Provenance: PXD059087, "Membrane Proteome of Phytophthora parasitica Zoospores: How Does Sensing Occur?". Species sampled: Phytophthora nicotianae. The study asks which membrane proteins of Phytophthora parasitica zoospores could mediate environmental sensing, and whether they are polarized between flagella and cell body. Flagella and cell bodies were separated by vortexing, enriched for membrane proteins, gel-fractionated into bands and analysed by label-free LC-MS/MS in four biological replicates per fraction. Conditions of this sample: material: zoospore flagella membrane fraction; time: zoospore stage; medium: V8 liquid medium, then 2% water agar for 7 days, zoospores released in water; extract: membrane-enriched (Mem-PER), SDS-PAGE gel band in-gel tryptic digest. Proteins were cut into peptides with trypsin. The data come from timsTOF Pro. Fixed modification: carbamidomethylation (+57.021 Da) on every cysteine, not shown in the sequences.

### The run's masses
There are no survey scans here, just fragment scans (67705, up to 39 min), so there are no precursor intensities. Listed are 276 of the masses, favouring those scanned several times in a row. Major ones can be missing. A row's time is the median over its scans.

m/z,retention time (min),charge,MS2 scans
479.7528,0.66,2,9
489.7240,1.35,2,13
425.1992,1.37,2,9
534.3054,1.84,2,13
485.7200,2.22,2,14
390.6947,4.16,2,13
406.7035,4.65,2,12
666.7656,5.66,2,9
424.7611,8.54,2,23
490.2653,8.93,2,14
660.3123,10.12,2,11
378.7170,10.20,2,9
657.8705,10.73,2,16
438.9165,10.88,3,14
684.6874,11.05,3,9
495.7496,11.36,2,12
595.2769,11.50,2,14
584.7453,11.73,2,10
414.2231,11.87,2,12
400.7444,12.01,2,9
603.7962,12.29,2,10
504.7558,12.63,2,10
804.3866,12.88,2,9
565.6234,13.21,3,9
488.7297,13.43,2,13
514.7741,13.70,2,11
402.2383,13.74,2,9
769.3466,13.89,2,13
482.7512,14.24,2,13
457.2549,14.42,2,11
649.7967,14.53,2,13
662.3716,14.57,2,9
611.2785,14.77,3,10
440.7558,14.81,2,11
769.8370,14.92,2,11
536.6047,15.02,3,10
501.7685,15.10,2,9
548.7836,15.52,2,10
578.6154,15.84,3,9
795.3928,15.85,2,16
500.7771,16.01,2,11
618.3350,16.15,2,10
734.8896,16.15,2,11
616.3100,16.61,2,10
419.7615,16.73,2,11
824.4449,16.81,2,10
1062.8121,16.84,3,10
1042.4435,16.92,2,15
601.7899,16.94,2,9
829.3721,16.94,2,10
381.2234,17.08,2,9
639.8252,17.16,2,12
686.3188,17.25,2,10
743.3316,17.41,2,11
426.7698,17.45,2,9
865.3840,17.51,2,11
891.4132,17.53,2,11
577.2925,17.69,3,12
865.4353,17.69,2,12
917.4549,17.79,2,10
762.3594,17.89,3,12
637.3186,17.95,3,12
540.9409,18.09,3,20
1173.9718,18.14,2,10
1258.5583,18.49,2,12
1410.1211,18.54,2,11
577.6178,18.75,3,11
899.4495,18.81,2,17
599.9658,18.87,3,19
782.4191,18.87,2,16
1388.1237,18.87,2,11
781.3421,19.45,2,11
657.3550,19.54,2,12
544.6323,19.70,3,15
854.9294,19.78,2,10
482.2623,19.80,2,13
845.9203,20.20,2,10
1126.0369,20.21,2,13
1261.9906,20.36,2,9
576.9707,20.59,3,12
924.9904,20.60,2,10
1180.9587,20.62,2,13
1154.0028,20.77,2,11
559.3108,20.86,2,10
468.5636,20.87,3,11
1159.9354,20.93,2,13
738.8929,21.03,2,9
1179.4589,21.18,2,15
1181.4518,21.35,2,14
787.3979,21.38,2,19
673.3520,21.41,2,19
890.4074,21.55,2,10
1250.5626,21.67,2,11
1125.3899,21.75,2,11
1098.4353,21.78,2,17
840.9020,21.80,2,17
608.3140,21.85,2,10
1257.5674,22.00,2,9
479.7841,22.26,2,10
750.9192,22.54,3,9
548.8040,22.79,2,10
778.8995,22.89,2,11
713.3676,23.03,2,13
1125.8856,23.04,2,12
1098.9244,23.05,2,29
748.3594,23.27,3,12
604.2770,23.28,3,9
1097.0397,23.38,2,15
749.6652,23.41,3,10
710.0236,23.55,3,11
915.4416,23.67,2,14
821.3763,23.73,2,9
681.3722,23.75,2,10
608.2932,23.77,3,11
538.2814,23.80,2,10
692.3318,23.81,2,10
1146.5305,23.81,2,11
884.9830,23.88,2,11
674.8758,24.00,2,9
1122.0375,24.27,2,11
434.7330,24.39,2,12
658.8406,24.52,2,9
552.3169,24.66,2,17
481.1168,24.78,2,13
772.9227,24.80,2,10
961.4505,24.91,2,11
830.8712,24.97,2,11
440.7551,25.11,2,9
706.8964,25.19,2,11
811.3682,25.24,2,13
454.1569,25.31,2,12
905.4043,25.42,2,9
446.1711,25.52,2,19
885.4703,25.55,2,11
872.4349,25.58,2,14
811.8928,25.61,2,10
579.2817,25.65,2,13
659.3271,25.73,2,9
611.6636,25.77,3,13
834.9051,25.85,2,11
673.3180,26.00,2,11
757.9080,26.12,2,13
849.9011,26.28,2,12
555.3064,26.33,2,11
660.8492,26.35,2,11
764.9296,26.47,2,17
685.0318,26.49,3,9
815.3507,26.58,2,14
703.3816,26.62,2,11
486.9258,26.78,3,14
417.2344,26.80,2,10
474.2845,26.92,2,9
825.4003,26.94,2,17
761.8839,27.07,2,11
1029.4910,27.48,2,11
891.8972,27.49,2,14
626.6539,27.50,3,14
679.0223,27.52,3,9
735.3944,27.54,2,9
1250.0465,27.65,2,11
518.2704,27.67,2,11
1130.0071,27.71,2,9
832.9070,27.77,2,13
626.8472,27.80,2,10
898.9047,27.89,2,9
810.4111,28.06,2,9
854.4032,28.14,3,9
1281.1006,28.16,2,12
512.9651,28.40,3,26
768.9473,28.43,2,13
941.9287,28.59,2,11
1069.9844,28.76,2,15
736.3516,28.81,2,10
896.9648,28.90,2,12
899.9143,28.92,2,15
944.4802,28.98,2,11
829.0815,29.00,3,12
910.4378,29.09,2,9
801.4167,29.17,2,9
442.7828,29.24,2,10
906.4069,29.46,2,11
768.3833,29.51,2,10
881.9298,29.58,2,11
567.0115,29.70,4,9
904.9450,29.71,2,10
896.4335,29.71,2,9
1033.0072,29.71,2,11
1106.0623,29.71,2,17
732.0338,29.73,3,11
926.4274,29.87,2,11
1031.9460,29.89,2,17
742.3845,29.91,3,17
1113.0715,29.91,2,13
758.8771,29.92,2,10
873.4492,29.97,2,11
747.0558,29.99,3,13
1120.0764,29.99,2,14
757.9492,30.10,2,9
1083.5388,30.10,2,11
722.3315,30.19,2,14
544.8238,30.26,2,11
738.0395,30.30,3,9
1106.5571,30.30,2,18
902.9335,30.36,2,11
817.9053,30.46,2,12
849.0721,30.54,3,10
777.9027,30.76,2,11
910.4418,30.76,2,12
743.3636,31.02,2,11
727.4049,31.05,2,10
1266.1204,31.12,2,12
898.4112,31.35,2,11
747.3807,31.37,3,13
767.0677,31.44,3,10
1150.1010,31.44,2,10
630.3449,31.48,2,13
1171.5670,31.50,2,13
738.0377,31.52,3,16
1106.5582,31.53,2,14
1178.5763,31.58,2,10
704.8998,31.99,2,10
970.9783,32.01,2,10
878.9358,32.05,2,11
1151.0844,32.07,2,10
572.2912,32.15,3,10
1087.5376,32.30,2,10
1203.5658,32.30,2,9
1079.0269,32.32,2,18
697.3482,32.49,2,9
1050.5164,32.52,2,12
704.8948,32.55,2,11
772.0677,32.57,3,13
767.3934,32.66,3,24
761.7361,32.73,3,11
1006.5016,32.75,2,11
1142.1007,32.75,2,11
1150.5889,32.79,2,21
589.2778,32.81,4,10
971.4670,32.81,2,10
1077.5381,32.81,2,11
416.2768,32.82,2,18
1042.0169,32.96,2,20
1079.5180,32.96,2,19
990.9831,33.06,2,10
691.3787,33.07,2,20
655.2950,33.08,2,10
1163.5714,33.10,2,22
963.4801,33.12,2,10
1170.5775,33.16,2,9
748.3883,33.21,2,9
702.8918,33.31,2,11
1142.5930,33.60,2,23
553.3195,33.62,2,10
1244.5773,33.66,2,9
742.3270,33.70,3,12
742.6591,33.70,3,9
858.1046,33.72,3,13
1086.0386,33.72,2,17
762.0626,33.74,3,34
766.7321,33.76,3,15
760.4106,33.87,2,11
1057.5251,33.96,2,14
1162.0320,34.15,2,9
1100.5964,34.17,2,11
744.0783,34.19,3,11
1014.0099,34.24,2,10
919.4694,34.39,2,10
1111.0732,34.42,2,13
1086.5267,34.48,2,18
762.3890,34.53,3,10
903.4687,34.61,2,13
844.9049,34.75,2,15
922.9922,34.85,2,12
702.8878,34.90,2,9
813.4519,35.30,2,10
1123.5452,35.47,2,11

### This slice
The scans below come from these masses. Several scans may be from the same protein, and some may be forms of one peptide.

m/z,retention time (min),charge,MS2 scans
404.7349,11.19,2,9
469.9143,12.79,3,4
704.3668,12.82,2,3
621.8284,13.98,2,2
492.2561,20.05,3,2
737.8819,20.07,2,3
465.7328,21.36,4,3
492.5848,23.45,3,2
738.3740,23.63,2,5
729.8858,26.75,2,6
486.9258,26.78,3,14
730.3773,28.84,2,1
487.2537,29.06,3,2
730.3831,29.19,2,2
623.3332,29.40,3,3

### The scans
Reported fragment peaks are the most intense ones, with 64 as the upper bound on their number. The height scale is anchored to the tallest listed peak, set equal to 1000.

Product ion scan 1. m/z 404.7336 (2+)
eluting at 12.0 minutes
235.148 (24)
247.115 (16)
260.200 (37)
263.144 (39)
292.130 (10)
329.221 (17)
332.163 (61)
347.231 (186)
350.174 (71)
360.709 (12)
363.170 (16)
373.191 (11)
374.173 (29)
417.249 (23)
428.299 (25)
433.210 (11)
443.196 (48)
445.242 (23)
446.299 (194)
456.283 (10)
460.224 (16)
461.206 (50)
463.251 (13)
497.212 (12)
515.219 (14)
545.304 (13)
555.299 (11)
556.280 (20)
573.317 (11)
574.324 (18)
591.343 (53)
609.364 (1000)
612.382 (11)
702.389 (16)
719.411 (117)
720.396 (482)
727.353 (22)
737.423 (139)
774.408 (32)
Putative IDs:
1. AQYVSLK	99%
Protein: Isoamyl acetate-hydrolyzing esterase 1 (AM587_10002105, A0A0W8DC14)
Annotated peaks:
235.148 (24) ?
247.115 (16) ?
260.200 (37) y2
263.144 (39) ?
292.130 (10) internal-QY
329.221 (17) y3-H2O
332.163 (61) internal-YVS-H2O
347.231 (186) y3
350.174 (71) internal-YVS
360.709 (12) ?
363.170 (16) b3
373.191 (11) ?
374.173 (29) ?
417.249 (23) ?
428.299 (25) ?
433.210 (11) ?
443.196 (48) ?
445.242 (23) ?
446.299 (194) y4
456.283 (10) ?
460.224 (16) ?
461.206 (50) ?
463.251 (13) ?
497.212 (12) ?
515.219 (14) ?
545.304 (13) ?
555.299 (11) ?
556.280 (20) ?
573.317 (11) ?
574.324 (18) ?
591.343 (53) ?
609.364 (1000) y5
612.382 (11) ?
702.389 (16) ?
719.411 (117) y6-H2O
720.396 (482) y6-NH3
727.353 (22) ?
737.423 (139) y6
774.408 (32) ?

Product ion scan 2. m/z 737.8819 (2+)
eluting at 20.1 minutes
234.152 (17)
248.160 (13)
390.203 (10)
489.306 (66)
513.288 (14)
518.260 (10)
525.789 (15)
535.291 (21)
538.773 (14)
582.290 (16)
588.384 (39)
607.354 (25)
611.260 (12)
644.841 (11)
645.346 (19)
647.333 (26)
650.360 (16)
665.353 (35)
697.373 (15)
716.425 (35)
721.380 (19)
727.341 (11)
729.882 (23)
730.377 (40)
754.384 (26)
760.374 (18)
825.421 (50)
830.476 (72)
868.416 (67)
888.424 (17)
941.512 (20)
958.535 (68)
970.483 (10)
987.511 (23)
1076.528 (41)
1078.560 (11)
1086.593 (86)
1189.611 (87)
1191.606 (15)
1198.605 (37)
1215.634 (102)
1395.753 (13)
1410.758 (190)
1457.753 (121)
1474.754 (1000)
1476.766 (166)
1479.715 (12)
Putative IDs:
1. WVLNHAM[+15.9949]PIYSK	90%
Protein: Isoamyl acetate-hydrolyzing esterase 1 (AM587_10002105, A0A0W8DC14)
Annotated peaks:
234.152 (17) ?
248.160 (13) ?
390.203 (10) ?
489.306 (66) ?
513.288 (14) b4
518.260 (10) ?
525.789 (15) ?
535.291 (21) ?
538.773 (14) y9^2
582.290 (16) ?
588.384 (39) ?
607.354 (25) y5
611.260 (12) ?
644.841 (11) y11^2
645.346 (19) ?
647.333 (26) ?
650.360 (16) ?
665.353 (35) ?
697.373 (15) ?
716.425 (35) ?
721.380 (19) b6
727.341 (11) ?
729.882 (23) ?
730.377 (40) ?
754.384 (26) y6
760.374 (18) ?
825.421 (50) y7
830.476 (72) ?
868.416 (67) b7
888.424 (17) ?
941.512 (20) ?
958.535 (68) ?
970.483 (10) ?
987.511 (23) ?
1076.528 (41) y9
1078.560 (11) b9
1086.593 (86) ?
1189.611 (87) y10
1191.606 (15) ?
1198.605 (37) ?
1215.634 (102) ?
1395.753 (13) ?
1410.758 (190) ?
1457.753 (121) ?
1474.754 (1000) parent
1476.766 (166) ?
1479.715 (12) ?
Probable second peptide in the scan: FLEQQNQVLQTK/2 at m/z 738.40, with y2 248.16, b3 390.20, y4 489.31, y7 830.48, b7 888.42, y8 958.54, y9 1086.59, y10 1215.63

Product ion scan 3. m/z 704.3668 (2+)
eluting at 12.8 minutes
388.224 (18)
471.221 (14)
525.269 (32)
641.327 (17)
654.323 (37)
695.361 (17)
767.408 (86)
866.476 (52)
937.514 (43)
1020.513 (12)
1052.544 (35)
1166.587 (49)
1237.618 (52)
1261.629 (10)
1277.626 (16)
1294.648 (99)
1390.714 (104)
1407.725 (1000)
Putative IDs:
1. LGANDAVLEHGPSK	99%
Protein: Isoamyl acetate-hydrolyzing esterase 1 (AM587_10002105, A0A0W8DC14)
Annotated peaks:
388.224 (18) y4
471.221 (14) b5
525.269 (32) ?
641.327 (17) b7
654.323 (37) y6
695.361 (17) parent-H2O^2
767.408 (86) y7
866.476 (52) y8
937.514 (43) y9
1020.513 (12) b10
1052.544 (35) y10
1166.587 (49) y11
1237.618 (52) y12
1261.629 (10) b13
1277.626 (16) y13-NH3
1294.648 (99) y13
1390.714 (104) ?
1407.725 (1000) parent

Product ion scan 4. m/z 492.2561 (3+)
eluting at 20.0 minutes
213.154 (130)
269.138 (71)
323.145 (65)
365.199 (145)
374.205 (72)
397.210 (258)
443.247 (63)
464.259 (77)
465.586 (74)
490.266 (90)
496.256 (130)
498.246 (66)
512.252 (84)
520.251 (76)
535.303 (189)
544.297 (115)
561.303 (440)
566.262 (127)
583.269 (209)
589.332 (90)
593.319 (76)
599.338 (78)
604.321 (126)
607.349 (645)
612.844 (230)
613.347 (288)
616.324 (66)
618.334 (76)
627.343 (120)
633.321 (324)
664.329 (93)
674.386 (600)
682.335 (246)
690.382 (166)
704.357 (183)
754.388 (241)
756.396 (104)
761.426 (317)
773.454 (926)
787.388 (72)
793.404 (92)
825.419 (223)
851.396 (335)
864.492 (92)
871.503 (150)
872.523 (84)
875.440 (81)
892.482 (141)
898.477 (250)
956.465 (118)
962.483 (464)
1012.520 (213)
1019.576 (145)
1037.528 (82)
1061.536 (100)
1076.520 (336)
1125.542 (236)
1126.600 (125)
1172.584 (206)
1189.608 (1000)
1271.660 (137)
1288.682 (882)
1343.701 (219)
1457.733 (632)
The same neutral mass as scan 2, in a different charge state and at about the same time. Shared peaks include scan 2's y5, y6, y7, y9 and y10.
Putative IDs:
1. WVLNHAM[+15.9949]PIYSK	99%
Protein: Isoamyl acetate-hydrolyzing esterase 1 (AM587_10002105, A0A0W8DC14)
Annotated peaks:
213.154 (130) ?
269.138 (71) ?
323.145 (65) ?
365.199 (145) ?
374.205 (72) ?
397.210 (258) y3
443.247 (63) ?
464.259 (77) ?
465.586 (74) ?
490.266 (90) ?
496.256 (130) b4-NH3
498.246 (66) ?
512.252 (84) ?
520.251 (76) ?
535.303 (189) ?
544.297 (115) ?
561.303 (440) ?
566.262 (127) ?
583.269 (209) ?
589.332 (90) y5-H2O
593.319 (76) ?
599.338 (78) ?
604.321 (126) ?
607.349 (645) y5
612.844 (230) ?
613.347 (288) ?
616.324 (66) ?
618.334 (76) ?
627.343 (120) ?
633.321 (324) b5-NH3
664.329 (93) ?
674.386 (600) ?
682.335 (246) ?
690.382 (166) y6-CH4SO
704.357 (183) b6-NH3
754.388 (241) y6
756.396 (104) ?
761.426 (317) y7-CH4SO
773.454 (926) ?
787.388 (72) ?
793.404 (92) ?
825.419 (223) y7
851.396 (335) b7-NH3
864.492 (92) ?
871.503 (150) ?
872.523 (84) ?
875.440 (81) ?
892.482 (141) ?
898.477 (250) y8-CH4SO
956.465 (118) ?
962.483 (464) y8
1012.520 (213) y9-CH4SO
1019.576 (145) ?
1037.528 (82) ?
1061.536 (100) b9-NH3
1076.520 (336) y9
1125.542 (236) ?
1126.600 (125) ?
1172.584 (206) y10-NH3
1189.608 (1000) y10
1271.660 (137) y11-NH3
1288.682 (882) y11
1343.701 (219) ?
1457.733 (632) ?

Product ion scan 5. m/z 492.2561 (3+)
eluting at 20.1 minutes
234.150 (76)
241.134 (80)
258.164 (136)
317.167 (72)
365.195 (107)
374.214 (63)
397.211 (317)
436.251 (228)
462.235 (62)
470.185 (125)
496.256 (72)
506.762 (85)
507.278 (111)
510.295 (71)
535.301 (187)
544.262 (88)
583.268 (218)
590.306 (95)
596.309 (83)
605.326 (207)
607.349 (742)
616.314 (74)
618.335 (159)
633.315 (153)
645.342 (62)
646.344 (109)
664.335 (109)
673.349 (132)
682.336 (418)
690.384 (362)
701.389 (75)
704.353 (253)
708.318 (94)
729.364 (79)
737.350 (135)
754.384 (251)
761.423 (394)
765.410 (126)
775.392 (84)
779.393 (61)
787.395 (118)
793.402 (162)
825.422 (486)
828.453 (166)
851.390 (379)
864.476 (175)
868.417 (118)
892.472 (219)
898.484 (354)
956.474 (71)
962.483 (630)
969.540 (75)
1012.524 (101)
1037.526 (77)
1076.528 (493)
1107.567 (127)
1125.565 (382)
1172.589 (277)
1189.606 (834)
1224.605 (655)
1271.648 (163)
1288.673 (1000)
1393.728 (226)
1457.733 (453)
Same precursor as scan 4 and at about the same time. Recurring here: scan 4's y3, y5, y6, y7, y8, y9, y10 and y11.
Putative IDs:
1. WVLNHAM[+15.9949]PIYSK	99%
Protein: Isoamyl acetate-hydrolyzing esterase 1 (AM587_10002105, A0A0W8DC14)
Annotated peaks:
234.150 (76) ?
241.134 (80) ?
258.164 (136) a2
317.167 (72) ?
365.195 (107) internal-LNH
374.214 (63) ?
397.211 (317) y3
436.251 (228) ?
462.235 (62) ?
470.185 (125) internal-NHAM[+15.9949]
496.256 (72) b4-NH3
506.762 (85) ?
507.278 (111) ?
510.295 (71) y4
535.301 (187) ?
544.262 (88) ?
583.268 (218) ?
590.306 (95) ?
596.309 (83) ?
605.326 (207) ?
607.349 (742) y5
616.314 (74) ?
618.335 (159) ?
633.315 (153) b5-NH3
645.342 (62) ?
646.344 (109) ?
664.335 (109) ?
673.349 (132) ?
682.336 (418) ?
690.384 (362) y6-CH4SO
701.389 (75) ?
704.353 (253) b6-NH3
708.318 (94) ?
729.364 (79) ?
737.350 (135) ?
754.384 (251) y6
761.423 (394) y7-CH4SO
765.410 (126) ?
775.392 (84) ?
779.393 (61) ?
787.395 (118) ?
793.402 (162) ?
825.422 (486) y7
828.453 (166) ?
851.390 (379) b7-NH3
864.476 (175) ?
868.417 (118) b7
892.472 (219) ?
898.484 (354) y8-CH4SO
956.474 (71) ?
962.483 (630) y8
969.540 (75) ?
1012.524 (101) y9-CH4SO
1037.526 (77) ?
1076.528 (493) y9
1107.567 (127) ?
1125.565 (382) ?
1172.589 (277) y10-NH3
1189.606 (834) y10
1224.605 (655) b10-NH3
1271.648 (163) y11-NH3
1288.673 (1000) y11
1393.728 (226) ?
1457.733 (453) ?

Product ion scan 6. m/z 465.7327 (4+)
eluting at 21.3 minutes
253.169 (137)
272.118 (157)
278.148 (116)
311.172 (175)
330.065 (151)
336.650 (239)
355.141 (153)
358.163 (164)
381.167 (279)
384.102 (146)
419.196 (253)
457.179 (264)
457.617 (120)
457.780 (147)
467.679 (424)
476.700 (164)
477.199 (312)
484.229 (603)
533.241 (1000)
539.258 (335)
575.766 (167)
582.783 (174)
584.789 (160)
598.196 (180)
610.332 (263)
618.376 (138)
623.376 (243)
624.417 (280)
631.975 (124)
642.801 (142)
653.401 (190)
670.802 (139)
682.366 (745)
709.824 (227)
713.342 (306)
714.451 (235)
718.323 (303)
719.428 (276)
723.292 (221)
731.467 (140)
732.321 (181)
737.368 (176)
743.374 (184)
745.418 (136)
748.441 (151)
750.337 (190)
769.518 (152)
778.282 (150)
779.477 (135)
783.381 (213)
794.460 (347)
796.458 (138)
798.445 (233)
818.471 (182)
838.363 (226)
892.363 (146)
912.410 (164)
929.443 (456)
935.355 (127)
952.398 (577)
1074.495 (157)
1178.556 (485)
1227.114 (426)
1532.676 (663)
Putative IDs:
1. LITPPCIIDSEHHGDR	90%
Protein: Isoamyl acetate-hydrolyzing esterase 1 (AM587_10002105, A0A0W8DC14)
Annotated peaks:
253.169 (137) ?
272.118 (157) ?
278.148 (116) ?
311.172 (175) ?
330.065 (151) ?
336.650 (239) ?
355.141 (153) ?
358.163 (164) ?
381.167 (279) ?
384.102 (146) ?
419.196 (253) ?
457.179 (264) ?
457.617 (120) ?
457.780 (147) ?
467.679 (424) ?
476.700 (164) y8^2
477.199 (312) ?
484.229 (603) y4
533.241 (1000) y9^2
539.258 (335) ?
575.766 (167) ?
582.783 (174) ?
584.789 (160) ?
598.196 (180) ?
610.332 (263) ?
618.376 (138) ?
623.376 (243) ?
624.417 (280) ?
631.975 (124) ?
642.801 (142) ?
653.401 (190) ?
670.802 (139) ?
682.366 (745) b6
709.824 (227) y12-NH3^2
713.342 (306) ?
714.451 (235) ?
718.323 (303) y12^2
719.428 (276) ?
723.292 (221) ?
731.467 (140) ?
732.321 (181) y6-H2O
737.368 (176) ?
743.374 (184) ?
745.418 (136) ?
748.441 (151) ?
750.337 (190) y6
769.518 (152) ?
778.282 (150) ?
779.477 (135) ?
783.381 (213) ?
794.460 (347) ?
796.458 (138) ?
798.445 (233) ?
818.471 (182) ?
838.363 (226) ?
892.363 (146) ?
912.410 (164) ?
929.443 (456) ?
935.355 (127) y8-NH3
952.398 (577) y8
1074.495 (157) ?
1178.556 (485) y10
1227.114 (426) ?
1532.676 (663) y13

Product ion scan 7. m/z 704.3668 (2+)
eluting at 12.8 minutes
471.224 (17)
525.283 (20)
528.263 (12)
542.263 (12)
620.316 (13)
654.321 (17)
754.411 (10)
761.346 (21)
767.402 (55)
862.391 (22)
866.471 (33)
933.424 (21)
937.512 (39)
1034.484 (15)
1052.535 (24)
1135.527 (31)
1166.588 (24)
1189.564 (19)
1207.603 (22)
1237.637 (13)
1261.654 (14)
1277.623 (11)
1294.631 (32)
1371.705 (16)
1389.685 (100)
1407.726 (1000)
Same precursor as scan 3 and at about the same time. The peaks in common include scan 3's y6, y7, y8, y9, y10, y11, y12 and y13.
Putative IDs:
1. LGANDAVLEHGPSK	99%
Protein: Isoamyl acetate-hydrolyzing esterase 1 (AM587_10002105, A0A0W8DC14)
Annotated peaks:
471.224 (17) b5
525.283 (20) y5
528.263 (12) ?
542.263 (12) b6
620.316 (13) ?
654.321 (17) y6
754.411 (10) b8
761.346 (21) ?
767.402 (55) y7
862.391 (22) ?
866.471 (33) y8
933.424 (21) ?
937.512 (39) y9
1034.484 (15) ?
1052.535 (24) y10
1135.527 (31) ?
1166.588 (24) y11
1189.564 (19) ?
1207.603 (22) ?
1237.637 (13) y12
1261.654 (14) ?
1277.623 (11) y13-NH3
1294.631 (32) y13
1371.705 (16) ?
1389.685 (100) ?
1407.726 (1000) parent

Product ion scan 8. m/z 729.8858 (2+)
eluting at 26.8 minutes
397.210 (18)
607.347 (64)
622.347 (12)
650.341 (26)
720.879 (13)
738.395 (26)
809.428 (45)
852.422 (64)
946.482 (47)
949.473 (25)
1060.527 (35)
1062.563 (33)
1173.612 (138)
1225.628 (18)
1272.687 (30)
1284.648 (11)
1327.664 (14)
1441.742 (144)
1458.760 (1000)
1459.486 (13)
Relative to scan 4, this peptide measures about 15.99 Da lighter. The peaks in common include scan 4's y3 and y5. Moved by the same mass: that scan's y6 to 738.40, y7 to 809.43, y8 to 946.48, y9 to 1060.53, y10 to 1173.61.
Putative IDs:
1. WVLNHAMPIYSK	99%
Protein: Isoamyl acetate-hydrolyzing esterase 1 (AM587_10002105, A0A0W8DC14)
Annotated peaks:
397.210 (18) y3
607.347 (64) y5
622.347 (12) a5
650.341 (26) b5
720.879 (13) parent-H2O^2
738.395 (26) y6
809.428 (45) y7
852.422 (64) b7
946.482 (47) y8
949.473 (25) b8
1060.527 (35) y9
1062.563 (33) b9
1173.612 (138) y10
1225.628 (18) b10
1272.687 (30) y11
1284.648 (11) ?
1327.664 (14) ?
1441.742 (144) ?
1458.760 (1000) parent
1459.486 (13) ?

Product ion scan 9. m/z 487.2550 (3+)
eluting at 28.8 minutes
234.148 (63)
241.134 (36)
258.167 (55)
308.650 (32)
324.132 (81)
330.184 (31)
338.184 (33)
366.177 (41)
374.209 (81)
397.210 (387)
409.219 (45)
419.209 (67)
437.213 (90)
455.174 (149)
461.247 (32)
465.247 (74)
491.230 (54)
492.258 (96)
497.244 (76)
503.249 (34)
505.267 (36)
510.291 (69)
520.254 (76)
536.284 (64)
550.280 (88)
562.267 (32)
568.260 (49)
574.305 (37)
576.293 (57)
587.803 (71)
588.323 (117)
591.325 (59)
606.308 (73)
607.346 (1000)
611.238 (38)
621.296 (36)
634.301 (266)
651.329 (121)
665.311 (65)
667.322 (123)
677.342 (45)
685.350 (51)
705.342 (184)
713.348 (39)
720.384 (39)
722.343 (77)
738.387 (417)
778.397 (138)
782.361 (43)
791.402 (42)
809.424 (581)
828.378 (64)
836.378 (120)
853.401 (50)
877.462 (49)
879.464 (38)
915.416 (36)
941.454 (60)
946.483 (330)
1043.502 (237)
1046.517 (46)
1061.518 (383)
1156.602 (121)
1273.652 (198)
Relative to scan 8, the neutral mass is about 0.99 Da heavier. Shared peaks include that scan's y3, y5, y6, y7 and y8. Moved by the same mass: that scan's b5 to 651.33, b7 to 853.40, y9 to 1061.52, y11 to 1273.65.
Putative IDs:
1. WVLN[+0.9840]HAMPIYSK	95%
Protein: Isoamyl acetate-hydrolyzing esterase 1 (AM587_10002105, A0A0W8DC14)
Annotated peaks:
234.148 (63) y2
241.134 (36) ?
258.167 (55) ?
308.650 (32) ?
324.132 (81) internal-N[+0.9840]HA
330.184 (31) ?
338.184 (33) ?
366.177 (41) internal-LN[+0.9840]H
374.209 (81) internal-PIY
397.210 (387) y3
409.219 (45) ?
419.209 (67) ?
437.213 (90) internal-LN[+0.9840]HA
455.174 (149) internal-N[+0.9840]HAM
461.247 (32) ?
465.247 (74) internal-VLN[+0.9840]H
491.230 (54) ?
492.258 (96) ?
497.244 (76) b4-NH3
503.249 (34) ?
505.267 (36) ?
510.291 (69) y4
520.254 (76) ?
536.284 (64) ?
550.280 (88) ?
562.267 (32) ?
568.260 (49) ?
574.305 (37) ?
576.293 (57) ?
587.803 (71) y10^2
588.323 (117) ?
591.325 (59) ?
606.308 (73) ?
607.346 (1000) y5
611.238 (38) ?
621.296 (36) ?
634.301 (266) b5-NH3
651.329 (121) b5
665.311 (65) ?
667.322 (123) ?
677.342 (45) ?
685.350 (51) ?
705.342 (184) b6-NH3
713.348 (39) ?
720.384 (39) y6-H2O
722.343 (77) ?
738.387 (417) y6
778.397 (138) ?
782.361 (43) ?
791.402 (42) y7-H2O
809.424 (581) y7
828.378 (64) ?
836.378 (120) b7-NH3
853.401 (50) b7
877.462 (49) ?
879.464 (38) ?
915.416 (36) ?
941.454 (60) ?
946.483 (330) y8
1043.502 (237) y9-H2O
1046.517 (46) b9-NH3
1061.518 (383) y9
1156.602 (121) y10-H2O
1273.652 (198) y11

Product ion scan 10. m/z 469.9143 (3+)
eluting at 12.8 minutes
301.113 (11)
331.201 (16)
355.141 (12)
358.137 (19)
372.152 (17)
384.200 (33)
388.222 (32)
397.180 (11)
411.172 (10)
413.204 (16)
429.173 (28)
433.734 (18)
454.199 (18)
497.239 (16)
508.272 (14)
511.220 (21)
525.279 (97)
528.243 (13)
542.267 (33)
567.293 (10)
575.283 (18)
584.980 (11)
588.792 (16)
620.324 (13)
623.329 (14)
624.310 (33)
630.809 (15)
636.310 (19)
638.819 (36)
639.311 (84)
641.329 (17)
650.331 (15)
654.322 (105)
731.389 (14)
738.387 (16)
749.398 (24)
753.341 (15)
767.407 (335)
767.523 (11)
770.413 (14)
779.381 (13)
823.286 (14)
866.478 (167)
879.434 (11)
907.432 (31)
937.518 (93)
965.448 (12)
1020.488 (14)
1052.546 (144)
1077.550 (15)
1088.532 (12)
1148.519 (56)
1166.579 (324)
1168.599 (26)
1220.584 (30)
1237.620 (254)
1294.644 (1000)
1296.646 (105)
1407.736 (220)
The same neutral mass as scan 3, in a different charge state and at about the same time. The peaks in common include scan 3's y6, y7, y8, y9, y10, y11, y12 and y13.
Putative IDs:
1. LGANDAVLEHGPSK	99%
Protein: Isoamyl acetate-hydrolyzing esterase 1 (AM587_10002105, A0A0W8DC14)
Annotated peaks:
301.113 (11) internal-AND
331.201 (16) y3
355.141 (12) ?
358.137 (19) internal-GAND
372.152 (17) internal-ANDA
384.200 (33) y7^2
388.222 (32) y4
397.180 (11) ?
411.172 (10) ?
413.204 (16) ?
429.173 (28) ?
433.734 (18) y8^2
454.199 (18) b5-NH3
497.239 (16) ?
508.272 (14) ?
511.220 (21) ?
525.279 (97) y5
528.243 (13) ?
542.267 (33) b6
567.293 (10) ?
575.283 (18) y11-NH3^2
584.980 (11) ?
588.792 (16) ?
620.324 (13) ?
623.329 (14) ?
624.310 (33) b7-NH3
630.809 (15) ?
636.310 (19) y6-H2O
638.819 (36) y13-H2O^2
639.311 (84) y13-NH3^2
641.329 (17) b7
650.331 (15) ?
654.322 (105) y6
731.389 (14) ?
738.387 (16) ?
749.398 (24) y7-H2O
753.341 (15) ?
767.407 (335) y7
767.523 (11) ?
770.413 (14) ?
779.381 (13) ?
823.286 (14) ?
866.478 (167) y8
879.434 (11) ?
907.432 (31) ?
937.518 (93) y9
965.448 (12) ?
1020.488 (14) ?
1052.546 (144) y10
1077.550 (15) b11
1088.532 (12) ?
1148.519 (56) ?
1166.579 (324) y11
1168.599 (26) ?
1220.584 (30) y12-NH3
1237.620 (254) y12
1294.644 (1000) y13
1296.646 (105) ?
1407.736 (220) parent

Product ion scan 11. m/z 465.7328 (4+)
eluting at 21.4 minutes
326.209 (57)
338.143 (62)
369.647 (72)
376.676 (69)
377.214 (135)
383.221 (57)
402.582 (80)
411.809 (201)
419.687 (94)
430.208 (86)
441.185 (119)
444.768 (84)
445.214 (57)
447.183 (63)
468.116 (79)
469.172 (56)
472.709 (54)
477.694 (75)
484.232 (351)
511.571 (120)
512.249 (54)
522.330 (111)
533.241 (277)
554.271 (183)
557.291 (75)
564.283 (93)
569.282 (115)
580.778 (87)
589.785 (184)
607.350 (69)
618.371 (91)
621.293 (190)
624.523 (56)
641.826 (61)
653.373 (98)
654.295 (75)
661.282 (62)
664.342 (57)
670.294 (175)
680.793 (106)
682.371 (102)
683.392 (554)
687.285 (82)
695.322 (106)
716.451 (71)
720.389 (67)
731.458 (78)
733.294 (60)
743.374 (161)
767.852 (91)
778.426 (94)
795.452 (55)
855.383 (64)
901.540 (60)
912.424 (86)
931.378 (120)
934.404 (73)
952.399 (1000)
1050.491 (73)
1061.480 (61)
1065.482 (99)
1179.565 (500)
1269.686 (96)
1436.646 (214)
Same precursor as scan 6 and at about the same time. Recurring here: that scan's b6, y4, y8 and y9^2.
Putative IDs:
1. LITPPCIIDSEHHGDR	90%
Protein: Isoamyl acetate-hydrolyzing esterase 1 (AM587_10002105, A0A0W8DC14)
Annotated peaks:
326.209 (57) ?
338.143 (62) ?
369.647 (72) ?
376.676 (69) ?
377.214 (135) ?
383.221 (57) ?
402.582 (80) ?
411.809 (201) ?
419.687 (94) ?
430.208 (86) ?
441.185 (119) ?
444.768 (84) ?
445.214 (57) ?
447.183 (63) ?
468.116 (79) ?
469.172 (56) internal-DSEH
472.709 (54) ?
477.694 (75) ?
484.232 (351) y4
511.571 (120) y13^3
512.249 (54) ?
522.330 (111) b5
533.241 (277) y9^2
554.271 (183) ?
557.291 (75) ?
564.283 (93) ?
569.282 (115) ?
580.778 (87) y10-H2O^2
589.785 (184) y10^2
607.350 (69) ?
618.371 (91) ?
621.293 (190) y5
624.523 (56) ?
641.826 (61) ?
653.373 (98) ?
654.295 (75) ?
661.282 (62) y11-NH3^2
664.342 (57) b6-H2O
670.294 (175) ?
680.793 (106) ?
682.371 (102) b6
683.392 (554) ?
687.285 (82) ?
695.322 (106) ?
716.451 (71) ?
720.389 (67) ?
731.458 (78) ?
733.294 (60) y6-NH3
743.374 (161) ?
767.852 (91) ?
778.426 (94) ?
795.452 (55) b7
855.383 (64) ?
901.540 (60) ?
912.424 (86) ?
931.378 (120) ?
934.404 (73) y8-H2O
952.399 (1000) y8
1050.491 (73) ?
1061.480 (61) ?
1065.482 (99) y9
1179.565 (500) ?
1269.686 (96) ?
1436.646 (214) ?

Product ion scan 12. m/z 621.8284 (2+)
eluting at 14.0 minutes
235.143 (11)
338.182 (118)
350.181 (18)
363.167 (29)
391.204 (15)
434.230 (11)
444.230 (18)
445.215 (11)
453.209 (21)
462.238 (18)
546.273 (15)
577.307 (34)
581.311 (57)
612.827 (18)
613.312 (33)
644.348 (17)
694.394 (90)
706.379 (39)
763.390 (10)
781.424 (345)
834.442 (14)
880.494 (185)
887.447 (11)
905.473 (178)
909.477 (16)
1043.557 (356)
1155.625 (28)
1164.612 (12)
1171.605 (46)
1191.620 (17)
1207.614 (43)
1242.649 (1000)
Relative to scan 1, this peptide measures about 434.19 Da heavier. Recurring here: that scan's b3. Shifted by that mass: scan 1's y2 to 694.39 (y5 here), y3 to 781.42 (y6 here), y4 to 880.49 (y7 here), y5 to 1043.56 (y8 here), y6 to 1171.61 (y9 here).
Putative IDs:
1. AQYVSLKDYR	99%
Protein: Isoamyl acetate-hydrolyzing esterase 1 (AM587_10002105, A0A0W8DC14)
Annotated peaks:
235.143 (11) ?
338.182 (118) y2
350.181 (18) ?
363.167 (29) b3
391.204 (15) ?
434.230 (11) ?
444.230 (18) b4-H2O
445.215 (11) b4-NH3
453.209 (21) y3
462.238 (18) b4
546.273 (15) ?
577.307 (34) y9-H2O^2
581.311 (57) y4
612.827 (18) parent-H2O^2
613.312 (33) parent-NH3^2
644.348 (17) b6-H2O
694.394 (90) y5
706.379 (39) ?
763.390 (10) ?
781.424 (345) y6
834.442 (14) ?
880.494 (185) y7
887.447 (11) b8-H2O
905.473 (178) b8
909.477 (16) ?
1043.557 (356) y8
1155.625 (28) ?
1164.612 (12) ?
1171.605 (46) y9
1191.620 (17) ?
1207.614 (43) ?
1242.649 (1000) parent

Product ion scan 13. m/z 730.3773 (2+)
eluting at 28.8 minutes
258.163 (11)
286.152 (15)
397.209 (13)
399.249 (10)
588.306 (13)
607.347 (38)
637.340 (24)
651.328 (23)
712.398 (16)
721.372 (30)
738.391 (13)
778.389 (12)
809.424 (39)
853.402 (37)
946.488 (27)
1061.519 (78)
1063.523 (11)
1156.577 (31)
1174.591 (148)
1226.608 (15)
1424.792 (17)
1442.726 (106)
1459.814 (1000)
Same neutral mass as scan 9, in a different charge state and at about the same time. Shared peaks include scan 9's b5, b7, y3, y5, y6, y7, y8 and y9.
Putative IDs:
1. WVLN[+0.9840]HAMPIYSK	99%
Protein: Isoamyl acetate-hydrolyzing esterase 1 (AM587_10002105, A0A0W8DC14)
Annotated peaks:
258.163 (11) a2
286.152 (15) b2
397.209 (13) y3
399.249 (10) ?
588.306 (13) ?
607.347 (38) y5
637.340 (24) y11^2
651.328 (23) b5
712.398 (16) ?
721.372 (30) parent-H2O^2
738.391 (13) y6
778.389 (12) ?
809.424 (39) y7
853.402 (37) b7
946.488 (27) y8
1061.519 (78) y9
1063.523 (11) b9
1156.577 (31) y10-H2O
1174.591 (148) y10
1226.608 (15) b10
1424.792 (17) ?
1442.726 (106) ?
1459.814 (1000) ?

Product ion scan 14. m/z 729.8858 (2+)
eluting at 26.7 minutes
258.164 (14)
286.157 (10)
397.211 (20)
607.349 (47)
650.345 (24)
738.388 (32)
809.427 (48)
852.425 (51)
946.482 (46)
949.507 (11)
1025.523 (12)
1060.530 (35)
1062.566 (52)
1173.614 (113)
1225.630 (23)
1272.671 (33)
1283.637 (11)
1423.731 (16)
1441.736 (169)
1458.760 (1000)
The same precursor as scan 8 and at about the same time. Shared peaks include that scan's b10, y3, y5, y6, y7, y8, y9 and y10.
Putative IDs:
1. WVLNHAMPIYSK	99%
Protein: Isoamyl acetate-hydrolyzing esterase 1 (AM587_10002105, A0A0W8DC14)
Annotated peaks:
258.164 (14) a2
286.157 (10) b2
397.211 (20) y3
607.349 (47) y5
650.345 (24) b5
738.388 (32) y6
809.427 (48) y7
852.425 (51) b7
946.482 (46) y8
949.507 (11) ?
1025.523 (12) ?
1060.530 (35) y9
1062.566 (52) b9
1173.614 (113) y10
1225.630 (23) b10
1272.671 (33) ?
1283.637 (11) ?
1423.731 (16) ?
1441.736 (169) ?
1458.760 (1000) parent

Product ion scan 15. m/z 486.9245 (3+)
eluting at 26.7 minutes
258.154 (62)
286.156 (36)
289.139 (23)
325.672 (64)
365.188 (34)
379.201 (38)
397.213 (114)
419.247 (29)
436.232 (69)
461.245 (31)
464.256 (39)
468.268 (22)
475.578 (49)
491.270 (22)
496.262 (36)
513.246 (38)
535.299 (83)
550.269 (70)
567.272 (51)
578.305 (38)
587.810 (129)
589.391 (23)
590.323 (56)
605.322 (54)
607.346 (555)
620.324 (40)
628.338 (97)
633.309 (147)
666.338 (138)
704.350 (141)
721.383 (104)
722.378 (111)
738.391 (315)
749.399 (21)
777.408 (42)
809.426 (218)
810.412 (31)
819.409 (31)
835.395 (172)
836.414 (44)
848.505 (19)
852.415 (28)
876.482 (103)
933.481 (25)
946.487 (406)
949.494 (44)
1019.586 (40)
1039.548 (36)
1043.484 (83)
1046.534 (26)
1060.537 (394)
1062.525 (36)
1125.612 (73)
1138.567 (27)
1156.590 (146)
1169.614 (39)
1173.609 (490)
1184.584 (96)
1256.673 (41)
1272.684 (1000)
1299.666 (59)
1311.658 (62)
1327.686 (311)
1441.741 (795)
Same neutral mass as scan 8, at another charge and at about the same time. The peaks in common include that scan's y3, y5, y6, y7, y8, y9, y10 and y11.
Putative IDs:
1. WVLNHAMPIYSK	99%
Protein: Isoamyl acetate-hydrolyzing esterase 1 (AM587_10002105, A0A0W8DC14)
Annotated peaks:
258.154 (62) ?
286.156 (36) b2
289.139 (23) ?
325.672 (64) b5^2
365.188 (34) ?
379.201 (38) y3-H2O
397.213 (114) y3
419.247 (29) ?
436.232 (69) internal-LNHA
461.245 (31) internal-PIYS
464.256 (39) ?
468.268 (22) ?
475.578 (49) ?
491.270 (22) ?
496.262 (36) b4-NH3
513.246 (38) ?
535.299 (83) ?
550.269 (70) ?
567.272 (51) ?
578.305 (38) y10-H2O^2
587.810 (129) ?
589.391 (23) ?
590.323 (56) y5-NH3
605.322 (54) ?
607.346 (555) y5
620.324 (40) ?
628.338 (97) y11-NH3^2
633.309 (147) b5-NH3
666.338 (138) ?
704.350 (141) b6-NH3
721.383 (104) b6
722.378 (111) ?
738.391 (315) y6
749.399 (21) ?
777.408 (42) ?
809.426 (218) y7
810.412 (31) ?
819.409 (31) ?
835.395 (172) b7-NH3
836.414 (44) ?
848.505 (19) ?
852.415 (28) b7
876.482 (103) ?
933.481 (25) ?
946.487 (406) y8
949.494 (44) ?
1019.586 (40) ?
1039.548 (36) ?
1043.484 (83) y9-NH3
1046.534 (26) ?
1060.537 (394) y9
1062.525 (36) ?
1125.612 (73) ?
1138.567 (27) ?
1156.590 (146) y10-NH3
1169.614 (39) ?
1173.609 (490) y10
1184.584 (96) ?
1256.673 (41) ?
1272.684 (1000) y11
1299.666 (59) ?
1311.658 (62) ?
1327.686 (311) ?
1441.741 (795) ?

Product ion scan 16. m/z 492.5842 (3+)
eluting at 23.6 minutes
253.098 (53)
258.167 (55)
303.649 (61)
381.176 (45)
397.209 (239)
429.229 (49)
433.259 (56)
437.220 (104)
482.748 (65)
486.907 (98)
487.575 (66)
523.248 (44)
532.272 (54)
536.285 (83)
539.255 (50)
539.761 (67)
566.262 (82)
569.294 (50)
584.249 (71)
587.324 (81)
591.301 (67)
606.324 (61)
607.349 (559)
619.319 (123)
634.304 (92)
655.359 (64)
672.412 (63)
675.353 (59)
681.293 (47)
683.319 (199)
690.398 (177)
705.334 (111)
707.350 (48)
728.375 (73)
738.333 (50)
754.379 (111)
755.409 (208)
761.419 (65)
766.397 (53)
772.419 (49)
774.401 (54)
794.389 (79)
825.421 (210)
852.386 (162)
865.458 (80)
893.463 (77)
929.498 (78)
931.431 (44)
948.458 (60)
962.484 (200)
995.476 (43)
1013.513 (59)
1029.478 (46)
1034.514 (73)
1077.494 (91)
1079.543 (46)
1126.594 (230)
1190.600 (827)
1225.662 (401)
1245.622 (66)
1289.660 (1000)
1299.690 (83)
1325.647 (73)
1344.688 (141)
Compared with scan 2, this peptide measures about 0.98 Da heavier. The peaks in common include that scan's y5, y6 and y7. Moved by the same mass, divided by the ion's charge: that scan's b9 to 1079.54, y9 to 1077.49, y9^2 to 539.26, y10 to 1190.60.
Putative IDs:
1. WVLN[+0.9840]HAM[+15.9949]PIYSK	98%
Protein: Isoamyl acetate-hydrolyzing esterase 1 (AM587_10002105, A0A0W8DC14)
Annotated peaks:
253.098 (53) ?
258.167 (55) ?
303.649 (61) ?
381.176 (45) ?
397.209 (239) y3
429.229 (49) ?
433.259 (56) ?
437.220 (104) ?
482.748 (65) ?
486.907 (98) parent-NH3^3
487.575 (66) ?
523.248 (44) ?
532.272 (54) ?
536.285 (83) ?
539.255 (50) y9^2
539.761 (67) ?
566.262 (82) ?
569.294 (50) ?
584.249 (71) ?
587.324 (81) ?
591.301 (67) ?
606.324 (61) ?
607.349 (559) y5
619.319 (123) ?
634.304 (92) b5-NH3
655.359 (64) ?
672.412 (63) ?
675.353 (59) ?
681.293 (47) ?
683.319 (199) ?
690.398 (177) ?
705.334 (111) b6-NH3
707.350 (48) ?
728.375 (73) ?
738.333 (50) ?
754.379 (111) y6
755.409 (208) ?
761.419 (65) y7-CH4SO
766.397 (53) ?
772.419 (49) ?
774.401 (54) ?
794.389 (79) ?
825.421 (210) y7
852.386 (162) b7-NH3
865.458 (80) ?
893.463 (77) ?
929.498 (78) ?
931.431 (44) ?
948.458 (60) b8-H2O
962.484 (200) y8
995.476 (43) ?
1013.513 (59) y9-CH4SO
1029.478 (46) ?
1034.514 (73) ?
1077.494 (91) y9
1079.543 (46) b9
1126.594 (230) y10-CH4SO
1190.600 (827) y10
1225.662 (401) y11-CH4SO
1245.622 (66) ?
1289.660 (1000) y11
1299.690 (83) ?
1325.647 (73) ?
1344.688 (141) ?

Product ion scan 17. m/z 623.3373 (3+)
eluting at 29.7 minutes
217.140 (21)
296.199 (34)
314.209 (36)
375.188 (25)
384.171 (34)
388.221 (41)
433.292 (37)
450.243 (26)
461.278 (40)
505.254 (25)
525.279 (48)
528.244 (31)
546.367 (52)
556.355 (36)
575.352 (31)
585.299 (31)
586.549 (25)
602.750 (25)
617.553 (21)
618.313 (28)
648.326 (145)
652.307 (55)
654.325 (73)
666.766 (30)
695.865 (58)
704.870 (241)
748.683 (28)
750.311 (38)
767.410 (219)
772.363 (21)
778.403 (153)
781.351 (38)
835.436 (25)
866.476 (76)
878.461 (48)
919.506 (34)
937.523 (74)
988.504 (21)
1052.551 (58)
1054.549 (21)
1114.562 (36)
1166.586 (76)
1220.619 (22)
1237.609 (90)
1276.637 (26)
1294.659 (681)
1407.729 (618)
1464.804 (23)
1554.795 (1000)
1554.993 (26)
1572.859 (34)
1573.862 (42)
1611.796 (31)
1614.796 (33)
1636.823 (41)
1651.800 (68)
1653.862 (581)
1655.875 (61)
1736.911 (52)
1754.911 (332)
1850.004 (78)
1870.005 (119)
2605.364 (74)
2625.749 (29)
Against scan 10, this peptide measures about 460.27 Da heavier. Shared peaks include that scan's y6, y7, y8, y9, y10, y11, y12 and y13.
Putative IDs:
1. ITVFLGANDAVLEHGPSK	99%
Protein: Isoamyl acetate-hydrolyzing esterase 1 (AM587_10002105, A0A0W8DC14)
Annotated peaks:
217.140 (21) ?
296.199 (34) b3-H2O
314.209 (36) b3
375.188 (25) ?
384.171 (34) ?
388.221 (41) y4
433.292 (37) ?
450.243 (26) ?
461.278 (40) b4
505.254 (25) ?
525.279 (48) y5
528.244 (31) ?
546.367 (52) ?
556.355 (36) b5-H2O
575.352 (31) ?
585.299 (31) ?
586.549 (25) ?
602.750 (25) ?
617.553 (21) ?
618.313 (28) ?
648.326 (145) ?
652.307 (55) ?
654.325 (73) y6
666.766 (30) ?
695.865 (58) y14-NH3^2
704.870 (241) ?
748.683 (28) ?
750.311 (38) ?
767.410 (219) y7
772.363 (21) ?
778.403 (153) ?
781.351 (38) ?
835.436 (25) ?
866.476 (76) y8
878.461 (48) ?
919.506 (34) y9-H2O
937.523 (74) y9
988.504 (21) ?
1052.551 (58) y10
1054.549 (21) ?
1114.562 (36) ?
1166.586 (76) y11
1220.619 (22) ?
1237.609 (90) y12
1276.637 (26) y13-H2O
1294.659 (681) y13
1407.729 (618) y14
1464.804 (23) ?
1554.795 (1000) y15
1554.993 (26) ?
1572.859 (34) ?
1573.862 (42) ?
1611.796 (31) ?
1614.796 (33) ?
1636.823 (41) y16-NH3
1651.800 (68) ?
1653.862 (581) y16
1655.875 (61) ?
1736.911 (52) y17-H2O
1754.911 (332) y17
1850.004 (78) ?
1870.005 (119) ?
2605.364 (74) ?
2625.749 (29) ?

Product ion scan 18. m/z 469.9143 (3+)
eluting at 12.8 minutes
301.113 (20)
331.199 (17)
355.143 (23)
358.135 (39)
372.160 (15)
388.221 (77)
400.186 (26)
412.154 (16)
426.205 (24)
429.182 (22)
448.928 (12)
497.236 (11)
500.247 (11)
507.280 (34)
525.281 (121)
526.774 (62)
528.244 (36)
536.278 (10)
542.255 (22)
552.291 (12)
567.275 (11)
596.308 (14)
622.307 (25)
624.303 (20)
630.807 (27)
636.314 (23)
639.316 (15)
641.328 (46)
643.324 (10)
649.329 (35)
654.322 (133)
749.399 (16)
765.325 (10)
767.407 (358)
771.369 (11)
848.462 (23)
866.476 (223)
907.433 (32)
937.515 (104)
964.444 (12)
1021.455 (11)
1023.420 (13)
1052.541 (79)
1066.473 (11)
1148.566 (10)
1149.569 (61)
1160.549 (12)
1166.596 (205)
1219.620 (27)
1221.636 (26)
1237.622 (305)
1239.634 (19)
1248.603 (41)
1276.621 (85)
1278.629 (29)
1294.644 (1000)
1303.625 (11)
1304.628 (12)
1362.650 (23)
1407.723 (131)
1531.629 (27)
The same precursor as scan 10 and at about the same time. Recurring here: scan 10's y5, y6, y7, y8, y9, y10, y12 and y13.
Putative IDs:
1. LGANDAVLEHGPSK	99%
Protein: Isoamyl acetate-hydrolyzing esterase 1 (AM587_10002105, A0A0W8DC14)
Annotated peaks:
301.113 (20) internal-AND
331.199 (17) y3
355.143 (23) ?
358.135 (39) internal-GAND
372.160 (15) ?
388.221 (77) y4
400.186 (26) internal-NDAV
412.154 (16) ?
426.205 (24) ?
429.182 (22) ?
448.928 (12) ?
497.236 (11) ?
500.247 (11) ?
507.280 (34) ?
525.281 (121) y5
526.774 (62) y10^2
528.244 (36) ?
536.278 (10) ?
542.255 (22) b6
552.291 (12) ?
567.275 (11) ?
596.308 (14) ?
622.307 (25) b13-H2O^2
624.303 (20) b7-NH3
630.807 (27) ?
636.314 (23) y6-H2O
639.316 (15) y13-NH3^2
641.328 (46) b7
643.324 (10) ?
649.329 (35) ?
654.322 (133) y6
749.399 (16) y7-H2O
765.325 (10) ?
767.407 (358) y7
771.369 (11) ?
848.462 (23) y8-H2O
866.476 (223) y8
907.433 (32) ?
937.515 (104) y9
964.444 (12) ?
1021.455 (11) ?
1023.420 (13) ?
1052.541 (79) y10
1066.473 (11) ?
1148.566 (10) y11-H2O
1149.569 (61) ?
1160.549 (12) ?
1166.596 (205) ?
1219.620 (27) y12-H2O
1221.636 (26) ?
1237.622 (305) y12
1239.634 (19) ?
1248.603 (41) ?
1276.621 (85) ?
1278.629 (29) ?
1294.644 (1000) y13
1303.625 (11) ?
1304.628 (12) ?
1362.650 (23) ?
1407.723 (131) parent
1531.629 (27) ?

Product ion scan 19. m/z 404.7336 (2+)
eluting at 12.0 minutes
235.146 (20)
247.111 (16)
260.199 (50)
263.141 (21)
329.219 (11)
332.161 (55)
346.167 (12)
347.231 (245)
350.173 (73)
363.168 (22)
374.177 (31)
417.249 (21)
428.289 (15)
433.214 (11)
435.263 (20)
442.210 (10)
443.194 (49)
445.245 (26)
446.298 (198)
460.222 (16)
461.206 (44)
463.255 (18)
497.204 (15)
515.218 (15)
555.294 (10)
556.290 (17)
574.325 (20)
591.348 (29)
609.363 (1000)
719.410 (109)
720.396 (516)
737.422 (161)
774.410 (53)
The same precursor as scan 1 and at about the same time. Recurring here: scan 1's b3, y2, y3, y4, y5 and y6.
Putative IDs:
1. AQYVSLK	99%
Protein: Isoamyl acetate-hydrolyzing esterase 1 (AM587_10002105, A0A0W8DC14)
Annotated peaks:
235.146 (20) internal-YV-CO
247.111 (16) ?
260.199 (50) y2
263.141 (21) internal-YV
329.219 (11) y3-H2O
332.161 (55) internal-YVS-H2O
346.167 (12) ?
347.231 (245) y3
350.173 (73) internal-YVS
363.168 (22) b3
374.177 (31) ?
417.249 (21) ?
428.289 (15) y4-H2O
433.214 (11) ?
435.263 (20) ?
442.210 (10) ?
443.194 (49) ?
445.245 (26) ?
446.298 (198) y4
460.222 (16) ?
461.206 (44) ?
463.255 (18) internal-YVSL
497.204 (15) ?
515.218 (15) ?
555.294 (10) ?
556.290 (17) ?
574.325 (20) ?
591.348 (29) y5-H2O
609.363 (1000) y5
719.410 (109) y6-H2O
720.396 (516) y6-NH3
737.422 (161) y6
774.410 (53) ?

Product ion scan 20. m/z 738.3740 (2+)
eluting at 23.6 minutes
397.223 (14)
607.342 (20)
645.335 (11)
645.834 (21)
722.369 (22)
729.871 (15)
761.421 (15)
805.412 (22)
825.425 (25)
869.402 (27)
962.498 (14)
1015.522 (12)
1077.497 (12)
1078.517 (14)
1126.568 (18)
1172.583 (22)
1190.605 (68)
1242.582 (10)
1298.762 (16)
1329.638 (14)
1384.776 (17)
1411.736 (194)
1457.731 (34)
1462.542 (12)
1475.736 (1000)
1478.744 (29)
Same neutral mass as scan 16, in a different charge state and at about the same time. Shared peaks include that scan's y5, y7, y8, y9 and y10.
Putative IDs:
1. WVLN[+0.9840]HAM[+15.9949]PIYSK	90%
Protein: Isoamyl acetate-hydrolyzing esterase 1 (AM587_10002105, A0A0W8DC14)
Annotated peaks:
397.223 (14) ?
607.342 (20) y5
645.335 (11) y11^2
645.834 (21) ?
722.369 (22) b6
729.871 (15) parent-NH3^2
761.421 (15) y7-CH4SO
805.412 (22) ?
825.425 (25) y7
869.402 (27) b7
962.498 (14) y8
1015.522 (12) ?
1077.497 (12) y9
1078.517 (14) ?
1126.568 (18) ?
1172.583 (22) y10-H2O
1190.605 (68) y10
1242.582 (10) b10
1298.762 (16) ?
1329.638 (14) b11
1384.776 (17) ?
1411.736 (194) ?
1457.731 (34) ?
1462.542 (12) ?
1475.736 (1000) parent
1478.744 (29) ?

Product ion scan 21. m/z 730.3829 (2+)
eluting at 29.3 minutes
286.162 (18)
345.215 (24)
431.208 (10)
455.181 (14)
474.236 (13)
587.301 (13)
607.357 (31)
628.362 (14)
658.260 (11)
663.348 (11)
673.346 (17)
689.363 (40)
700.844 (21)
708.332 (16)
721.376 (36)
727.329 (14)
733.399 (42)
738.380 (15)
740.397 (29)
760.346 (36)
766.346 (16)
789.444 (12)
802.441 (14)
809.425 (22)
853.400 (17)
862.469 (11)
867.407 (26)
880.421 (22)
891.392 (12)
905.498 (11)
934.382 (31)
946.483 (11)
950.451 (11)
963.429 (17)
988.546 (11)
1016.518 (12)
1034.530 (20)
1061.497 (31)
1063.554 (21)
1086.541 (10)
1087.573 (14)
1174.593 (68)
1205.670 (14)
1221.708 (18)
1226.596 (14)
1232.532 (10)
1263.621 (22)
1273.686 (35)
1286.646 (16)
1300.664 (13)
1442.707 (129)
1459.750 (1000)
Same neutral mass as scan 9, in a different charge state. The peaks in common include scan 9's b7, y5, y6, y7, y8 and y9.
Putative IDs:
1. WVLN[+0.9840]HAMPIYSK	90%
Protein: Isoamyl acetate-hydrolyzing esterase 1 (AM587_10002105, A0A0W8DC14)
Annotated peaks:
286.162 (18) ?
345.215 (24) ?
431.208 (10) ?
455.181 (14) ?
474.236 (13) ?
587.301 (13) ?
607.357 (31) y5
628.362 (14) ?
658.260 (11) ?
663.348 (11) ?
673.346 (17) ?
689.363 (40) ?
700.844 (21) ?
708.332 (16) ?
721.376 (36) parent-H2O^2
727.329 (14) ?
733.399 (42) ?
738.380 (15) y6
740.397 (29) ?
760.346 (36) ?
766.346 (16) ?
789.444 (12) ?
802.441 (14) ?
809.425 (22) y7
853.400 (17) b7
862.469 (11) ?
867.407 (26) ?
880.421 (22) ?
891.392 (12) ?
905.498 (11) ?
934.382 (31) ?
946.483 (11) y8
950.451 (11) b8
963.429 (17) ?
988.546 (11) ?
1016.518 (12) ?
1034.530 (20) ?
1061.497 (31) y9
1063.554 (21) b9
1086.541 (10) ?
1087.573 (14) ?
1174.593 (68) y10
1205.670 (14) ?
1221.708 (18) ?
1226.596 (14) b10
1232.532 (10) ?
1263.621 (22) ?
1273.686 (35) y11
1286.646 (16) ?
1300.664 (13) ?
1442.707 (129) ?
1459.750 (1000) parent

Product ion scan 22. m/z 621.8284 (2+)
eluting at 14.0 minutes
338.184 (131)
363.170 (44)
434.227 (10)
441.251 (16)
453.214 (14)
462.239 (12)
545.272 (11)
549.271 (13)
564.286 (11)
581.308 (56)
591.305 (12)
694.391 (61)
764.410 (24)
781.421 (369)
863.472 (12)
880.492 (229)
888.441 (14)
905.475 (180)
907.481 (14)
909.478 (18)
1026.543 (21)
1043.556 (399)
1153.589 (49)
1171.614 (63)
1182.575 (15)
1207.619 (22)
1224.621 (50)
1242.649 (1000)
The same precursor as scan 12 and at about the same time. The peaks in common include that scan's y2, y3, y4, y5, y6, y7, y8 and y9.
Putative IDs:
1. AQYVSLKDYR	99%
Protein: Isoamyl acetate-hydrolyzing esterase 1 (AM587_10002105, A0A0W8DC14)
Annotated peaks:
338.184 (131) y2
363.170 (44) b3
434.227 (10) ?
441.251 (16) ?
453.214 (14) y3
462.239 (12) b4
545.272 (11) ?
549.271 (13) b5
564.286 (11) y4-NH3
581.308 (56) y4
591.305 (12) ?
694.391 (61) y5
764.410 (24) ?
781.421 (369) y6
863.472 (12) y7-NH3
880.492 (229) y7
888.441 (14) b8-NH3
905.475 (180) b8
907.481 (14) ?
909.478 (18) ?
1026.543 (21) y8-NH3
1043.556 (399) y8
1153.589 (49) ?
1171.614 (63) y9
1182.575 (15) ?
1207.619 (22) ?
1224.621 (50) ?
1242.649 (1000) parent

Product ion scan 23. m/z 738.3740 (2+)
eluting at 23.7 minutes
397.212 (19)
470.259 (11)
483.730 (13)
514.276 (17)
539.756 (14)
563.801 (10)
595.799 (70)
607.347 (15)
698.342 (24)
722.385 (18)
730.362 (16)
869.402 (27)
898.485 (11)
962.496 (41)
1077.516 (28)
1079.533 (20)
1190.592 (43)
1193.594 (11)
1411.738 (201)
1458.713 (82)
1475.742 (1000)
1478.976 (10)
The same precursor as scan 20 and at about the same time. Recurring here: scan 20's b7, y5, y9 and y10.
Putative IDs:
1. WVLN[+0.9840]HAM[+15.9949]PIYSK	85%
2. none of these	15%
Protein: Isoamyl acetate-hydrolyzing esterase 1 (AM587_10002105, A0A0W8DC14)
Annotated peaks:
397.212 (19) y3
470.259 (11) ?
483.730 (13) b8^2
514.276 (17) ?
539.756 (14) ?
563.801 (10) y10-CH4SO^2
595.799 (70) y10^2
607.347 (15) y5
698.342 (24) ?
722.385 (18) ?
730.362 (16) ?
869.402 (27) b7
898.485 (11) y8-CH4SO
962.496 (41) ?
1077.516 (28) y9
1079.533 (20) b9
1190.592 (43) y10
1193.594 (11) ?
1411.738 (201) ?
1458.713 (82) ?
1475.742 (1000) parent
1478.976 (10) ?

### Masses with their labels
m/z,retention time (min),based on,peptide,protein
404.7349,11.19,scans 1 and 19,AQYVSLK,Isoamyl acetate-hydrolyzing esterase 1 (A0A0W8DC14)
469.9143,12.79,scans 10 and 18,LGANDAVLEHGPSK,Isoamyl acetate-hydrolyzing esterase 1 (A0A0W8DC14)
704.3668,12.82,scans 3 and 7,LGANDAVLEHGPSK,Isoamyl acetate-hydrolyzing esterase 1 (A0A0W8DC14)
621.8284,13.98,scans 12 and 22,AQYVSLKDYR,Isoamyl acetate-hydrolyzing esterase 1 (A0A0W8DC14)
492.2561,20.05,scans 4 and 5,WVLNHAM[+15.9949]PIYSK,Isoamyl acetate-hydrolyzing esterase 1 (A0A0W8DC14)
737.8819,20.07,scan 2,WVLNHAM[+15.9949]PIYSK,Isoamyl acetate-hydrolyzing esterase 1 (A0A0W8DC14)
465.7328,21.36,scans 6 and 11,LITPPCIIDSEHHGDR,Isoamyl acetate-hydrolyzing esterase 1 (A0A0W8DC14)
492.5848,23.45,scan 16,WVLN[+0.9840]HAM[+15.9949]PIYSK,Isoamyl acetate-hydrolyzing esterase 1 (A0A0W8DC14)
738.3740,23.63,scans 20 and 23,WVLN[+0.9840]HAM[+15.9949]PIYSK,Isoamyl acetate-hydrolyzing esterase 1 (A0A0W8DC14)
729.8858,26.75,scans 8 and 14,WVLNHAMPIYSK,Isoamyl acetate-hydrolyzing esterase 1 (A0A0W8DC14)
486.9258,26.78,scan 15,WVLNHAMPIYSK,Isoamyl acetate-hydrolyzing esterase 1 (A0A0W8DC14)
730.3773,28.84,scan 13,WVLN[+0.9840]HAMPIYSK,Isoamyl acetate-hydrolyzing esterase 1 (A0A0W8DC14)
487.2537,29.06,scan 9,WVLN[+0.9840]HAMPIYSK,Isoamyl acetate-hydrolyzing esterase 1 (A0A0W8DC14)
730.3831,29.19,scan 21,WVLN[+0.9840]HAMPIYSK,Isoamyl acetate-hydrolyzing esterase 1 (A0A0W8DC14)
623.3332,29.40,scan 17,ITVFLGANDAVLEHGPSK,Isoamyl acetate-hydrolyzing esterase 1 (A0A0W8DC14)

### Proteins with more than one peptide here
- Scans 1, 2, 3, 4, 5, 6, 7, 8, 9, 10, 11, 12, 13, 14, 15, 16, 17, 18, 19, 20, 21, 22 and 23: 6 peptides of Isoamyl acetate-hydrolyzing esterase 1 (AM587_10002105, A0A0W8DC14). These scans cover residues 93-104, 115-142 and 164-179 of its 282 residues.